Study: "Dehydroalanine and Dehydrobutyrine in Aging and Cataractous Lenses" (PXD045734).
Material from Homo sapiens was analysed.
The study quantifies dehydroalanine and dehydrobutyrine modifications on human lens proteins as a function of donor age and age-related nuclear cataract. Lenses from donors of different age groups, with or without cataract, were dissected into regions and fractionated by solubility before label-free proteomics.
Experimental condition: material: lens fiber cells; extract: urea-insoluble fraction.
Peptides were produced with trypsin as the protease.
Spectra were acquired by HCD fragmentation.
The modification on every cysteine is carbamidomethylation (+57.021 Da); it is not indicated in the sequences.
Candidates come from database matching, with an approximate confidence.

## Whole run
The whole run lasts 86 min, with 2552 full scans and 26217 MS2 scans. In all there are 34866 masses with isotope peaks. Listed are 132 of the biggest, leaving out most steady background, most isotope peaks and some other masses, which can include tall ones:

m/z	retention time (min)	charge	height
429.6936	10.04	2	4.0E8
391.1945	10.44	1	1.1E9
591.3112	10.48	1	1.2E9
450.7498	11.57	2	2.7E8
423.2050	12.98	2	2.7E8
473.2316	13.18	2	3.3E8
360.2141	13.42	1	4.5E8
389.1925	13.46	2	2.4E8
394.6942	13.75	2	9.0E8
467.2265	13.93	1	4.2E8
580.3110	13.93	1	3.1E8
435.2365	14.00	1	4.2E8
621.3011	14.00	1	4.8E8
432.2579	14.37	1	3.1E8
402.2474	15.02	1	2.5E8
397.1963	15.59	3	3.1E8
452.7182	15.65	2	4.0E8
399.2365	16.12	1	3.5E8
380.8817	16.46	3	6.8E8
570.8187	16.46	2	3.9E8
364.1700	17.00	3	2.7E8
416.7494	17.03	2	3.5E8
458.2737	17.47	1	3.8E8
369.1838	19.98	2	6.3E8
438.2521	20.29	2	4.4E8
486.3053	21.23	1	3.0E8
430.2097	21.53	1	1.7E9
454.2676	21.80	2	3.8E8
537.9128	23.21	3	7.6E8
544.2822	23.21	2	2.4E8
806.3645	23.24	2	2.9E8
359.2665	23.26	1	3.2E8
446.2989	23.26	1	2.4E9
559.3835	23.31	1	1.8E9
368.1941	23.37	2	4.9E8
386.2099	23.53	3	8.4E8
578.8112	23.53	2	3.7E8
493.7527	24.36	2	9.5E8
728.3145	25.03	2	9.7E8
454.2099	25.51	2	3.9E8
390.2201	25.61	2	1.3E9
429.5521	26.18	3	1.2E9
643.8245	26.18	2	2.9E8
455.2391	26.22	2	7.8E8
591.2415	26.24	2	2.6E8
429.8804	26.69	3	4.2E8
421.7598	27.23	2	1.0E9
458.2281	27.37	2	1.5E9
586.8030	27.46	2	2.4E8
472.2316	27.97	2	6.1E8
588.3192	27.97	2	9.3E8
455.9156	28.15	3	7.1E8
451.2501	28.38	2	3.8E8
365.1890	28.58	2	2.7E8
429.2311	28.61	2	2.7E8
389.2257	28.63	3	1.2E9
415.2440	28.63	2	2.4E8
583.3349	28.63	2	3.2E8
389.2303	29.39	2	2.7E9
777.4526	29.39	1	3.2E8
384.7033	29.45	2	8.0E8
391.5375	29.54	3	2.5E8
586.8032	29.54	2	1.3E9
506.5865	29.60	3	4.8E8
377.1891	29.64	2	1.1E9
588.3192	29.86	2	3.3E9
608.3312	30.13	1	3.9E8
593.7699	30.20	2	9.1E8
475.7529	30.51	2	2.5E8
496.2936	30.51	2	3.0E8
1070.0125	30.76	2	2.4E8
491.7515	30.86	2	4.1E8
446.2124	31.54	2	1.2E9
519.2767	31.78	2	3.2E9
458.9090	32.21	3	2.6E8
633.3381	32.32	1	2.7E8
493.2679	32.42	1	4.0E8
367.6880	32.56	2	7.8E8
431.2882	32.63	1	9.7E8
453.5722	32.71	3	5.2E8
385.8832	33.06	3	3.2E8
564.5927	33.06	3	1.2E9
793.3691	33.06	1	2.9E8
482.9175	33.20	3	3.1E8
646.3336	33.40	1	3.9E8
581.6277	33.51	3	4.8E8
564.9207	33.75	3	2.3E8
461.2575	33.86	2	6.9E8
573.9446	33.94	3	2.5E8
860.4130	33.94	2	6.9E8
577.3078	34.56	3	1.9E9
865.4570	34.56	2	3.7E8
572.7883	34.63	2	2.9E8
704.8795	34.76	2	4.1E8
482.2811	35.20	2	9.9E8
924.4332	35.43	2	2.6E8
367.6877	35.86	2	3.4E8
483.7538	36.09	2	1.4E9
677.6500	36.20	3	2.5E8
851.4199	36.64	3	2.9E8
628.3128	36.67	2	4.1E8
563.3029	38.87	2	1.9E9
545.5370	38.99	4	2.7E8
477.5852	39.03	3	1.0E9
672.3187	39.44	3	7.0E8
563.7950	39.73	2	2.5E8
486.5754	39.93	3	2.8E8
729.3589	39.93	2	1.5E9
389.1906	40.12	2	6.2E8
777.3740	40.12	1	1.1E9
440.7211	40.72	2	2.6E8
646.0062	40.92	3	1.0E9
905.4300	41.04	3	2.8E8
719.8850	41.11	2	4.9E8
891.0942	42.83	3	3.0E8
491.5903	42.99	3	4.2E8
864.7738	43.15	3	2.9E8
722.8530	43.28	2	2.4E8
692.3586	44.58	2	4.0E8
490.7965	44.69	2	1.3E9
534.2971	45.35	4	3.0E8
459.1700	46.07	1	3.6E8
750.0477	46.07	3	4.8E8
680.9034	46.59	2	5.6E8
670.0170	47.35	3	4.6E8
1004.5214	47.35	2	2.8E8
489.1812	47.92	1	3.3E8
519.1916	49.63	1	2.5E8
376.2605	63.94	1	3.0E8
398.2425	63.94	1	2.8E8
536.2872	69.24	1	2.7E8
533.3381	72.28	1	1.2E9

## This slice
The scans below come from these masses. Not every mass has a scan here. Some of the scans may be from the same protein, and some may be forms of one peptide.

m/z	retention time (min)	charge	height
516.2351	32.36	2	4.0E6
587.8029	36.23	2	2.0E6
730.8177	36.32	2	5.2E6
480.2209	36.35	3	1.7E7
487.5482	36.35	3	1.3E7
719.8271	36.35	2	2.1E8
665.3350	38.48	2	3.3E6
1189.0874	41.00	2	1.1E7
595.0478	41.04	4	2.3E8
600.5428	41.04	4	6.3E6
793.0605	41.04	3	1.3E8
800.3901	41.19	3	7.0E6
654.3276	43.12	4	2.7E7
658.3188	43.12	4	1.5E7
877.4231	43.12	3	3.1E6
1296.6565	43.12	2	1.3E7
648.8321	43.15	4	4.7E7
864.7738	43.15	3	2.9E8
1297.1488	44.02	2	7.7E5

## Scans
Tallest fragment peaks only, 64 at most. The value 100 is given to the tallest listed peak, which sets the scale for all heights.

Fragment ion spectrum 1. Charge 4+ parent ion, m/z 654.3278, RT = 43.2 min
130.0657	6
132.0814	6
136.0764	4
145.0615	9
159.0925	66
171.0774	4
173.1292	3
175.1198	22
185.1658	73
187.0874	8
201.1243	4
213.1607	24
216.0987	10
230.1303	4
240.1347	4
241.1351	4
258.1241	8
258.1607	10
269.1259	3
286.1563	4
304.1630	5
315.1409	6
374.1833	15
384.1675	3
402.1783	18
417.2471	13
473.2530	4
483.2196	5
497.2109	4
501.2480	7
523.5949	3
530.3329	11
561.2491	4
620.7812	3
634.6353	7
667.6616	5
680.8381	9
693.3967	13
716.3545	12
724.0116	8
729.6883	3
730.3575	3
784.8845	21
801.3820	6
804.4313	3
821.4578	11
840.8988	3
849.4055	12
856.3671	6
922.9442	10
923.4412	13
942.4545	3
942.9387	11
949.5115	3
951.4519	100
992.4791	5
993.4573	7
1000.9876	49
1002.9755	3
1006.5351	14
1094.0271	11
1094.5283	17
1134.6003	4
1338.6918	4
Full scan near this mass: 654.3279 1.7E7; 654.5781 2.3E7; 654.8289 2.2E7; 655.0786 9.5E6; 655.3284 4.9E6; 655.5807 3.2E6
Annotation: none
Candidate: no reliable match

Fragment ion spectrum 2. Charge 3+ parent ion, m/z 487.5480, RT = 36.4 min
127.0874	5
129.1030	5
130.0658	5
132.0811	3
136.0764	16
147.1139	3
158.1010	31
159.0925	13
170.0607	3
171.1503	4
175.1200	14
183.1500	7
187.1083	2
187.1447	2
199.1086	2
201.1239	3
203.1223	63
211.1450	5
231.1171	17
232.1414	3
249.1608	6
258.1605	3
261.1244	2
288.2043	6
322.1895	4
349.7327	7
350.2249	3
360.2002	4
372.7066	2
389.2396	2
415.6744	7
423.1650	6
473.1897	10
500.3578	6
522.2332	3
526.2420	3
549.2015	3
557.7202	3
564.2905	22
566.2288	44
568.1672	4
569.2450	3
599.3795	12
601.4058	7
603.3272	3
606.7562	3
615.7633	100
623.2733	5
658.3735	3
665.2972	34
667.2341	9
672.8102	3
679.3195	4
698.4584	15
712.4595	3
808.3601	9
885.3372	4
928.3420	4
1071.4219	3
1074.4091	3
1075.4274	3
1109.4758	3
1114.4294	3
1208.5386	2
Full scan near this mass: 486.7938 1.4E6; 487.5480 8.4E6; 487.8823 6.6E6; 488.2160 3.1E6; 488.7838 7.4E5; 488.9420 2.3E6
Annotation: 175.12 (y1 +R) | 232.14 (y2 +G) | 360.20 (y3 +Q) | 564.29 (y5 +GF) | 679.32 (y6 +D) | 415.67 (y7++ +E(+21.98)) | 473.19 (y8++ +D) | 566.23 (y9++ +W) | 615.76 (y10++ +V) | 665.30 (y11++ +V) | 231.12 (b2 +MV) | 928.34 (y8-NH3) | 1114.43 (y9-NH3) | 557.72 (y9-NH3++) | 606.76 (y10-H2O++) | 203.12 (a2) | 568.17 (internal-WDE(+21.98)D) | 159.09 (imm. W)
Candidate: MVVWDEDGFQGR plus a sodium ion in place of a proton (+21.982 Da), site not determined
Confidence: very likely
Not ruled out: none
From: Beta-crystallin A4 (CRYBA4, P53673)

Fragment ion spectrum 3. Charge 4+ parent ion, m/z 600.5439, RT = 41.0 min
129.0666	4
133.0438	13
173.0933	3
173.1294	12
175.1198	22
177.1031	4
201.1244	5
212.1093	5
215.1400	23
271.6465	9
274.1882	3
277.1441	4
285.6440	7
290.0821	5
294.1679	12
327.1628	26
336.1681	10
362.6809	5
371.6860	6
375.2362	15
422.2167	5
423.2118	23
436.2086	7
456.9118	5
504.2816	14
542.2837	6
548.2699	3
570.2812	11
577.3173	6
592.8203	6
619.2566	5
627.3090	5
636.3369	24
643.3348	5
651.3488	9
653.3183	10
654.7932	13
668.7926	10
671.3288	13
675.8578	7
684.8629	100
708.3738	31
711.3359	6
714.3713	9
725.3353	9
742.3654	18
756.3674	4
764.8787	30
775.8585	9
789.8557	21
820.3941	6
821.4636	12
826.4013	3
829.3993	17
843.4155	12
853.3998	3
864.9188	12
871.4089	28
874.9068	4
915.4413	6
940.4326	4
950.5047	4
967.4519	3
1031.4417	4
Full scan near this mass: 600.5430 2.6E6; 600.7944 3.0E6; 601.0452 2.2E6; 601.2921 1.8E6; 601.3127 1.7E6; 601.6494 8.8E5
Annotation: none
Candidate: no confident match

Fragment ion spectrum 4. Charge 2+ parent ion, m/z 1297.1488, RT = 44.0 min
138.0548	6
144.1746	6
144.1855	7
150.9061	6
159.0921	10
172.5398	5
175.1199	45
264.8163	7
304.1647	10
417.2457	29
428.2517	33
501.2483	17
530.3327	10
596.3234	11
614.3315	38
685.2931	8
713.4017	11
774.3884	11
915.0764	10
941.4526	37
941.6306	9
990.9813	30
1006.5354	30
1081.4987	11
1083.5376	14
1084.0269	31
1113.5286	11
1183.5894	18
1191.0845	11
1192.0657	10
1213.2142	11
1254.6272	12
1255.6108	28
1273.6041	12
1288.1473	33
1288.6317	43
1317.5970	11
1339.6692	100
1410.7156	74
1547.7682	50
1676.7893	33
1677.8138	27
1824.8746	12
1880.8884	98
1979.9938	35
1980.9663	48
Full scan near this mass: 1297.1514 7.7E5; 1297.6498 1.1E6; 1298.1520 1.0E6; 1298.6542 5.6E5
Annotation: 175.12 (y1 +R) | 304.16 (y2 +E) | 417.25 (y3 +L) | 530.33 (y4 +I) | 1006.54 (y8) | 1339.67 (y11 +GFQ(+0.98)) | 1410.72 (y12 +A) | 1547.77 (y13 +H) | 774.39 (y13++) | 1676.79 (y14 +E) | 1880.89 (y16 +GF) | 1979.99 (y17 +V) | 1083.54 (y18++ +W) | 1191.08 (y21++ +SGA) | 428.25 (b5) | 614.33 (b6 +W) | 713.40 (b7 +V) | 1183.59 (b11) | 1254.63 (b12 +A) | 596.32 (b6-H2O) | 1288.15 (precursor-H2O++) | 1288.63 (precursor-NH3++) | 159.09 (imm. W)
Candidate: VLSGAWVGFEHAGFQ(+0.98)GQQYILER
Confidence: very likely
Not ruled out: none
From: Beta-crystallin A4 (CRYBA4, P53673)

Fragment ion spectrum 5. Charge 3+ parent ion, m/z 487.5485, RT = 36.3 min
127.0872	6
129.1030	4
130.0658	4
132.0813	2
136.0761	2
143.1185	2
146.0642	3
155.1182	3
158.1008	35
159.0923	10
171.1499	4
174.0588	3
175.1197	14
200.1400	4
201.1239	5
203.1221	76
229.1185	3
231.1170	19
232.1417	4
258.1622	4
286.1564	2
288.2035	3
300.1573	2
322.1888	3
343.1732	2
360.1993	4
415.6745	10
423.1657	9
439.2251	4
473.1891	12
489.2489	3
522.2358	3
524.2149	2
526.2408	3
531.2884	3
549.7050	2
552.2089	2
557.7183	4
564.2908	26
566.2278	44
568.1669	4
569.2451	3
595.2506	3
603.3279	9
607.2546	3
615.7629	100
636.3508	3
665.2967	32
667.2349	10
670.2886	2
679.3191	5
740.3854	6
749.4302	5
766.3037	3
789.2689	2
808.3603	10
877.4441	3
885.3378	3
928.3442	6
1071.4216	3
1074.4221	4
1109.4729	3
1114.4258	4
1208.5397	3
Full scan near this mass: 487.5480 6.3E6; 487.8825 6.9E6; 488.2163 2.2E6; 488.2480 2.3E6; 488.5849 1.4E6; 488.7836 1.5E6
The same precursor as scan 2 and at about the same time. A modification may sit on another residue here, which would move the fragments between the two sites. Recurring here: scan 2's y2, y3, y5, y6, y8++, y9++, y10++ and y11++.
Annotation: 175.12 (y1 +R) | 232.14 (y2 +G) | 360.20 (y3 +Q) | 564.29 (y5 +GF) | 679.32 (y6 +D) | 808.36 (y7 +E) | 473.19 (y8++ +D(+21.98)) | 566.23 (y9++ +W) | 615.76 (y10++ +V) | 665.30 (y11++ +V) | 231.12 (b2 +MV) | 343.17 (y3-NH3) | 928.34 (y8-NH3) | 1114.43 (y9-NH3) | 557.72 (y9-NH3++) | 607.25 (y10-NH3++) | 203.12 (a2) | 258.16 (internal-VW-CO) | 286.16 (internal-VW) | 423.17 (internal-VWD(+21.98)) | 522.24 (internal-VVWD(+21.98)) | 552.21 (internal-VWD(+21.98)E) | 568.17 (internal-WD(+21.98)ED) | 159.09 (imm. W)
Candidate: MVVWDEDGFQGR + a sodium ion in place of a proton (+21.982 Da) (site open)
Confidence: very likely
Not ruled out: none
From: Beta-crystallin A4 (CRYBA4, P53673)

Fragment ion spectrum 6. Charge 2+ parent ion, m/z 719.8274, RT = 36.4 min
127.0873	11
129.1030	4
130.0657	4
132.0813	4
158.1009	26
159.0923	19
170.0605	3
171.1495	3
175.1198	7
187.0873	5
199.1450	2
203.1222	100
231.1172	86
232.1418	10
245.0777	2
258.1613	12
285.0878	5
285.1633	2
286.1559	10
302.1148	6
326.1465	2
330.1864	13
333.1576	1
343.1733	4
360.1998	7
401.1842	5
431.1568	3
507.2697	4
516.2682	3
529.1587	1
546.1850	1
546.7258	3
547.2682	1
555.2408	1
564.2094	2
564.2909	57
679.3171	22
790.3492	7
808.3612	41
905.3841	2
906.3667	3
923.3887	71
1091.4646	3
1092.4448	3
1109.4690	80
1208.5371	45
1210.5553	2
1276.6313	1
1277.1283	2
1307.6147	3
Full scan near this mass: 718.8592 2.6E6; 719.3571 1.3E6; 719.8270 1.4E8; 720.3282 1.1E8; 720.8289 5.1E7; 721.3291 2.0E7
Relative to scan 2, the neutral mass is about 21.98 Da lighter. Shared peaks include scan 2's b2, y1, y2, y3, y5 and y6. Moved by the same mass, divided by the ion's charge: scan 2's y9++ to 555.24.
Annotation: 175.12 (y1 +R) | 232.14 (y2 +G) | 360.20 (y3 +Q) | 507.27 (y4 +F) | 564.29 (y5 +G) | 679.32 (y6 +D) | 808.36 (y7 +E) | 923.39 (y8 +D) | 1109.47 (y9 +W) | 555.24 (y9++) | 1208.54 (y10 +V) | 1307.61 (y11 +V) | 231.12 (b2 +MV) | 330.19 (b3 +V) | 516.27 (b4 +W) | 343.17 (y3-NH3) | 547.27 (y5-NH3) | 790.35 (y7-H2O) | 905.38 (y8-H2O) | 906.37 (y8-NH3) | 1091.46 (y9-H2O) | 1092.44 (y9-NH3) | 546.73 (y9-NH3++) | 203.12 (a2) | 171.15 (internal-VV-CO) | 199.15 (internal-VV) | 245.08 (internal-DE) | 258.16 (internal-VW-CO) | 286.16 (internal-VW) | 302.11 (internal-WD) | 333.16 (internal-GFQ) | 401.18 (internal-VWD) | 431.16 (internal-WDE) | 546.19 (internal-WDED) | 159.09 (imm. W)
Candidate: MVVWDEDGFQGR
Confidence: near certain
Not ruled out: none
From: Beta-crystallin A4 (CRYBA4, P53673)

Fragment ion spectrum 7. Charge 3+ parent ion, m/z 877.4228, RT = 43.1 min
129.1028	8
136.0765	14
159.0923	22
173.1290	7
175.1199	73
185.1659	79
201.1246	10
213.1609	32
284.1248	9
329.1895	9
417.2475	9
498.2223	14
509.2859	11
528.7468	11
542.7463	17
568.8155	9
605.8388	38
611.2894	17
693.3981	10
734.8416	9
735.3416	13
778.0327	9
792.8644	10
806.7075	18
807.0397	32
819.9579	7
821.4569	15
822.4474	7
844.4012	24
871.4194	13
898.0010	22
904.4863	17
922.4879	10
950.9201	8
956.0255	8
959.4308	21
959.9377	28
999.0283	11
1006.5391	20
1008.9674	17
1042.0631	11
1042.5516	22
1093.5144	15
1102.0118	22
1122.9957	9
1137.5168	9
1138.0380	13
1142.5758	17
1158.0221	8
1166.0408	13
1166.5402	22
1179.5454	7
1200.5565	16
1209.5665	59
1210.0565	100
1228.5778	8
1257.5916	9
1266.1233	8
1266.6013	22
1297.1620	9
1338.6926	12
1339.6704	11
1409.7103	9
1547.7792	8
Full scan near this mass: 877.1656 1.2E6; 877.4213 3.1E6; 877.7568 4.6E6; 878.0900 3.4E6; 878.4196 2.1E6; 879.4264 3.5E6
Compared with scan 4, the neutral mass is about 36.96 Da heavier. The peaks in common include that scan's y1, y3 and y8. Shifted by that mass, divided by the ion's charge: that scan's y18++ to 1102.01, y21++ to 1209.57.
Annotation: 175.12 (y1 +R) | 417.25 (y3 +LE) | 693.40 (y5 +YI) | 821.46 (y6 +Q) | 1006.54 (y8 +GQ) | 1338.69 (y11 +GFQ) | 1409.71 (y12 +A) | 959.43 (y16++) | 1008.97 (y17++ +V) | 1102.01 (y18++ +W) | 1137.52 (y19++ +A) | 1166.04 (y20++ +G) | 1209.57 (y21++ +S) | 806.71 (y21+++) | 844.40 (y22+++ +L) | 213.16 (b2 +VL) | 1228.58 (b22++) | 950.92 (y16-NH3++) | 1200.56 (y21-H2O++) | 1257.59 (y22-NH3++) | 185.17 (a2) | 871.42 (precursor-H2O+++) | 173.13 (internal-LS-CO) | 201.12 (internal-LS) | 136.08 (imm. Y) | 159.09 (imm. W) | 807.04 (y21+++ iso1) | 959.94 (y16++ iso1) | 1166.54 (y20++ iso1)
Candidate: VLSGAWVGFEHAGFQGQQYILER with a calcium ion in place of two protons (+37.947 Da) (unlocalised)
Confidence: very likely
Not ruled out: none
From: Beta-crystallin A4 (CRYBA4, P53673)

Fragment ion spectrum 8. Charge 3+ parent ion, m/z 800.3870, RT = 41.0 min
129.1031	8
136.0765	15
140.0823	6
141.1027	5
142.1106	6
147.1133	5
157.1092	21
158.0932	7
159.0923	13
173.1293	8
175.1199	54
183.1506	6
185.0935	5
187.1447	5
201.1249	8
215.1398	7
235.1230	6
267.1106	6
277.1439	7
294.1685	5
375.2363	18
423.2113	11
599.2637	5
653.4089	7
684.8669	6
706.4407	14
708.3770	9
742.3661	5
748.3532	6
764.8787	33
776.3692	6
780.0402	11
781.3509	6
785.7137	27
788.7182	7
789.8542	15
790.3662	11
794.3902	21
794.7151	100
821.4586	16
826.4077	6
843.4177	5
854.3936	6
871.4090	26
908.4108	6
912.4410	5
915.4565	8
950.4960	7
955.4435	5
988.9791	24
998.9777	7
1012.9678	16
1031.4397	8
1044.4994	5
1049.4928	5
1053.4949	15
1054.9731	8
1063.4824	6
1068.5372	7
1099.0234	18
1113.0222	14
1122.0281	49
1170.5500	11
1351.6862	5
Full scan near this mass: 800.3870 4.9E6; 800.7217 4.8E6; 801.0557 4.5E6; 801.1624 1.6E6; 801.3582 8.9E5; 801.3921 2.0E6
Annotation: 175.12 (y1 +R) | 375.24 (y3 +TV) | 708.38 (y6 +GFE) | 821.46 (y7 +L) | 684.87 (y12++) | 764.88 (y13++ +C) | 988.98 (y17++) | 1053.49 (y18++ +E) | 1122.03 (y19++ +H) | 748.35 (y19+++) | 294.17 (b2 +RH) | 423.21 (b3 +E) | 742.37 (b6 +FTA) | 871.41 (b7 +E) | 1031.44 (b8 +C) | 789.85 (b13++) | 1012.97 (b17++) | 1063.48 (b18++ +T) | 1113.02 (b19++ +V) | 157.11 (y1-H2O) | 158.09 (y1-NH3) | 955.44 (y8-NH3) | 1068.54 (y9-NH3) | 1351.69 (y12-NH3) | 1044.50 (y18-H2O++) | 277.14 (b2-NH3) | 599.26 (b10-H2O++) | 781.35 (b13-NH3++) | 1054.97 (b18-NH3++) | 843.42 (a7) | 794.39 (precursor-H2O+++) | 794.72 (precursor-NH3+++) | 173.13 (internal-TV-CO) | 185.09 (internal-PS) | 201.12 (internal-TV) | 267.11 (internal-HE)
Candidate: RHEFTAECPSVLELGFETVR, carrying a sodium ion in place of a proton (+21.982 Da) at an undetermined site
Confidence: very likely
Not ruled out: none
From: Beta-crystallin A4 (CRYBA4, P53673)

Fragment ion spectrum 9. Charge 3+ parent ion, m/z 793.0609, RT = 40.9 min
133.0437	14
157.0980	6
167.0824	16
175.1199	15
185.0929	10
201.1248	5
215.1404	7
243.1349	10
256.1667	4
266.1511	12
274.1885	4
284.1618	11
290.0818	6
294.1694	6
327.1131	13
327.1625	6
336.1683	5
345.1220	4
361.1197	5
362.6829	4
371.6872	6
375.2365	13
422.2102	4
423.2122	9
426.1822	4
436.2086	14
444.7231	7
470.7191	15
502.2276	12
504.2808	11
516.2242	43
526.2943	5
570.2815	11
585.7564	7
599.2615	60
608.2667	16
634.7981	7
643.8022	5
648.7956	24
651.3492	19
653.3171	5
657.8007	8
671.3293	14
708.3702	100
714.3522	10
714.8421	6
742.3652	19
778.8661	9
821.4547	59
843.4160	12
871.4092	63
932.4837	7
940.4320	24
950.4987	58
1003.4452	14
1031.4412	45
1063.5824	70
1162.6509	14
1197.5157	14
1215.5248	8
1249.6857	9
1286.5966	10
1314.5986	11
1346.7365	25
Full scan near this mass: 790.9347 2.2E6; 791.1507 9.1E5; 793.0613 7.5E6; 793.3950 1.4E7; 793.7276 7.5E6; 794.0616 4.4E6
Against scan 8, this peptide measures about 21.98 Da lighter. Shared peaks include that scan's b3, b6, b7, b8, y1, y3, y6 and y7. Shifted by that mass, divided by the ion's charge: that scan's b13++ to 778.87.
Annotation: 175.12 (y1 +R) | 274.19 (y2 +V) | 375.24 (y3 +T) | 504.28 (y4 +E) | 651.35 (y5 +F) | 708.37 (y6 +G) | 821.45 (y7 +L) | 950.50 (y8 +E) | 1063.58 (y9 +L) | 1162.65 (y10 +V) | 1249.69 (y11 +S) | 1346.74 (y12 +P) | 294.17 (b2 +RH) | 423.21 (b3 +E) | 570.28 (b4 +F) | 671.33 (b5 +T) | 336.17 (b5++) | 742.37 (b6 +A) | 371.69 (b6++) | 871.41 (b7 +E) | 436.21 (b7++) | 1031.44 (b8 +C) | 516.22 (b8++) | 1215.52 (b10 +PS) | 608.27 (b10++) | 1314.60 (b11 +V) | 657.80 (b11++) | 778.87 (b13++ +LE) | 932.48 (y8-H2O) | 653.32 (b5-H2O) | 327.16 (b5-H2O++) | 362.68 (b6-H2O++) | 1197.52 (b10-H2O) | 599.26 (b10-H2O++) | 648.80 (b11-H2O++) | 843.42 (a7) | 1003.45 (a8) | 1286.60 (a11) | 157.10 (internal-PS-CO) | 167.08 (internal-PS-H2O) | 185.09 (internal-PS) | 201.12 (internal-TV) | 215.14 (internal-LE-CO) | 243.13 (internal-LE) | 266.15 (internal-PSV-H2O) | 284.16 (internal-PSV) | 290.08 (internal-EC) | 327.11 (internal-CPS-H2O) | 345.12 (internal-CPS) | 361.12 (internal-AEC) | 133.04 (imm. C(cam))
Candidate: RHEFTAECPSVLELGFETVR
Confidence: near certain
Not ruled out: none
From: Beta-crystallin A4 (CRYBA4, P53673)

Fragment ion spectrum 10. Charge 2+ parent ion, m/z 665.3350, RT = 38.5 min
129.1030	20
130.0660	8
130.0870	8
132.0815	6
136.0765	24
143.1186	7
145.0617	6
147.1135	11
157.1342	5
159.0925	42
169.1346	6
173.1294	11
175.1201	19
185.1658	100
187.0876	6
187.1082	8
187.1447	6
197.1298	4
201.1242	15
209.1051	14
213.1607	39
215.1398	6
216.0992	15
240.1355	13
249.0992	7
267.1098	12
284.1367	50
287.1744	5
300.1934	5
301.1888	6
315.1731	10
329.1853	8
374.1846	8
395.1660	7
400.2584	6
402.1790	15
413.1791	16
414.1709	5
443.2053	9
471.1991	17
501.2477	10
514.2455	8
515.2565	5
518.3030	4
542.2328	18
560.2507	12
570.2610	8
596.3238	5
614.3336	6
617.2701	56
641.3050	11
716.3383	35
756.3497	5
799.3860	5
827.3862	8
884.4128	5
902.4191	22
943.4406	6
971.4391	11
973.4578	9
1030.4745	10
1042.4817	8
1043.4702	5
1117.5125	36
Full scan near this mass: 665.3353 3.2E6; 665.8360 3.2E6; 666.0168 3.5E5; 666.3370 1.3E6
Compared with scan 4, this peptide measures about 1263.63 Da lighter. Recurring here: that scan's b6. Shifted by that mass: that scan's y13 to 284.14 (y3 here), y16 to 617.27 (y6 here).
Annotation: 284.14 (y3 +HAG) | 413.18 (y4 +E) | 560.25 (y5 +F) | 617.27 (y6 +G) | 716.34 (y7 +V) | 902.42 (y8 +W) | 973.46 (y9 +A) | 1030.47 (y10 +G) | 1117.51 (y11 +S) | 213.16 (b2 +VL) | 300.19 (b3 +S) | 614.33 (b6 +GAW) | 395.17 (y4-H2O) | 542.23 (y5-H2O) | 884.41 (y8-H2O) | 596.32 (b6-H2O) | 185.17 (a2) | 145.06 (internal-SG) | 173.13 (internal-LS-CO) | 201.12 (internal-LS) | 209.11 (internal-HA) | 216.10 (internal-SGA) | 249.10 (internal-EH-H2O) | 267.11 (internal-EH) | 329.19 (internal-LSGA) | 402.18 (internal-SGAW) | 471.20 (internal-GFEH) | 159.09 (imm. W)
Candidate: VLSGAWVGFEHAG
Confidence: near certain
Not ruled out: none
From: Beta-crystallin A4 (CRYBA4, P53673)

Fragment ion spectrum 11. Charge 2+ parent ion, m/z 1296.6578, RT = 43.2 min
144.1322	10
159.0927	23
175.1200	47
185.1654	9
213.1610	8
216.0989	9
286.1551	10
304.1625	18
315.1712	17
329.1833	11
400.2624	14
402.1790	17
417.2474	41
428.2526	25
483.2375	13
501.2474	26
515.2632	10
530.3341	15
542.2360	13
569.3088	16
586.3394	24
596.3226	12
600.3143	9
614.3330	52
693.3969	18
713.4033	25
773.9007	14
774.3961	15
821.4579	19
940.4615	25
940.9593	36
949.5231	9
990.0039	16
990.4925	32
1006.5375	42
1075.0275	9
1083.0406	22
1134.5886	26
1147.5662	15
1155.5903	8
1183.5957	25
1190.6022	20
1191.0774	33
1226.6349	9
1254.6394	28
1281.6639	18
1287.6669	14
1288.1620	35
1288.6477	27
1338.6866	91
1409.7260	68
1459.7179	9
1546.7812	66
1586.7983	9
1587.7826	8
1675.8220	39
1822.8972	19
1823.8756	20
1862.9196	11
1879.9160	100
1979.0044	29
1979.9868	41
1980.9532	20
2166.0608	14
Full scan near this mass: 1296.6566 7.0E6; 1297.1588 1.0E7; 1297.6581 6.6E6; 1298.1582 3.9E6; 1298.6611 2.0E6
Against scan 4, the neutral mass is about 0.98 Da lighter. Recurring here: scan 4's b7, b11, b12, y1, y2, y3, y4 and y8. Shifted by that mass, divided by the ion's charge: that scan's y11 to 1338.69, y12 to 1409.73, y13 to 1546.78, y13++ to 773.90, y14 to 1675.82.
Annotation: 175.12 (y1 +R) | 304.16 (y2 +E) | 417.25 (y3 +L) | 530.33 (y4 +I) | 693.40 (y5 +Y) | 821.46 (y6 +Q) | 949.52 (y7 +Q) | 1006.54 (y8 +G) | 1134.59 (y9 +Q) | 1281.66 (y10 +F) | 1338.69 (y11 +G) | 1409.73 (y12 +A) | 1546.78 (y13 +H) | 773.90 (y13++) | 1675.82 (y14 +E) | 1822.90 (y15 +F) | 1879.92 (y16 +G) | 940.46 (y16++) | 1979.00 (y17 +V) | 990.00 (y17++) | 1083.04 (y18++ +W) | 213.16 (b2 +VL) | 428.25 (b5 +SGA) | 614.33 (b6 +W) | 713.40 (b7 +V) | 1183.60 (b11) | 1254.64 (b12 +A) | 1586.80 (b15 +GFQ) | 286.16 (y2-H2O) | 596.32 (b6-H2O) | 185.17 (a2) | 586.34 (a6) | 1226.63 (a12) | 1287.67 (precursor-H2O++) | 1288.16 (precursor-NH3++) | 216.10 (internal-SGA) | 329.18 (internal-LSGA) | 402.18 (internal-SGAW) | 159.09 (imm. W) | 774.40 (y13++ iso1) | 940.96 (y16++ iso1)
Candidate: VLSGAWVGFEHAGFQGQQYILER
Confidence: near certain
Not ruled out: none
From: Beta-crystallin A4 (CRYBA4, P53673)

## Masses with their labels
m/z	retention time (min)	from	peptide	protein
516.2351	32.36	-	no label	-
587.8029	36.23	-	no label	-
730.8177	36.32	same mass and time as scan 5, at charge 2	MVVWDEDGFQGR plus a sodium ion in place of a proton (+21.982 Da), site not determined	CRYBA4
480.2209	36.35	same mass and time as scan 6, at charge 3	MVVWDEDGFQGR	CRYBA4
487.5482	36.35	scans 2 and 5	MVVWDEDGFQGR with a sodium ion in place of a proton (+21.982 Da) (unlocalised)	CRYBA4
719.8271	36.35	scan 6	MVVWDEDGFQGR	CRYBA4
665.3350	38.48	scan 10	VLSGAWVGFEHAG	CRYBA4
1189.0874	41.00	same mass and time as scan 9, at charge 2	RHEFTAECPSVLELGFETVR	CRYBA4
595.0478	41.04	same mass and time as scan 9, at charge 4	RHEFTAECPSVLELGFETVR	CRYBA4
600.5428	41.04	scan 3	no label	-
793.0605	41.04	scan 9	RHEFTAECPSVLELGFETVR	CRYBA4
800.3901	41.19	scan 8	RHEFTAECPSVLELGFETVR, carrying a sodium ion in place of a proton (+21.982 Da) at an undetermined site	CRYBA4
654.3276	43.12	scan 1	no label	-
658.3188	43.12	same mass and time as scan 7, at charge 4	VLSGAWVGFEHAGFQGQQYILER with a calcium ion in place of two protons (+37.947 Da) (unlocalised)	CRYBA4
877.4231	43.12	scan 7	VLSGAWVGFEHAGFQGQQYILER and a calcium ion in place of two protons (+37.947 Da), position not fixed by the fragments	CRYBA4
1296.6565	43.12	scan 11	VLSGAWVGFEHAGFQGQQYILER	CRYBA4
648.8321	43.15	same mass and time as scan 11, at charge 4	VLSGAWVGFEHAGFQGQQYILER	CRYBA4
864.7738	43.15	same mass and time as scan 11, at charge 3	VLSGAWVGFEHAGFQGQQYILER	CRYBA4
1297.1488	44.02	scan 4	VLSGAWVGFEHAGFQ(+0.98)GQQYILER	CRYBA4

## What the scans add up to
- Scans 2, 4, 5, 6, 7, 8, 9, 10 and 11: 4 peptides of Beta-crystallin A4 (CRYBA4, P53673). These scans cover residues 14-45 and 49-71 of its 196 residues.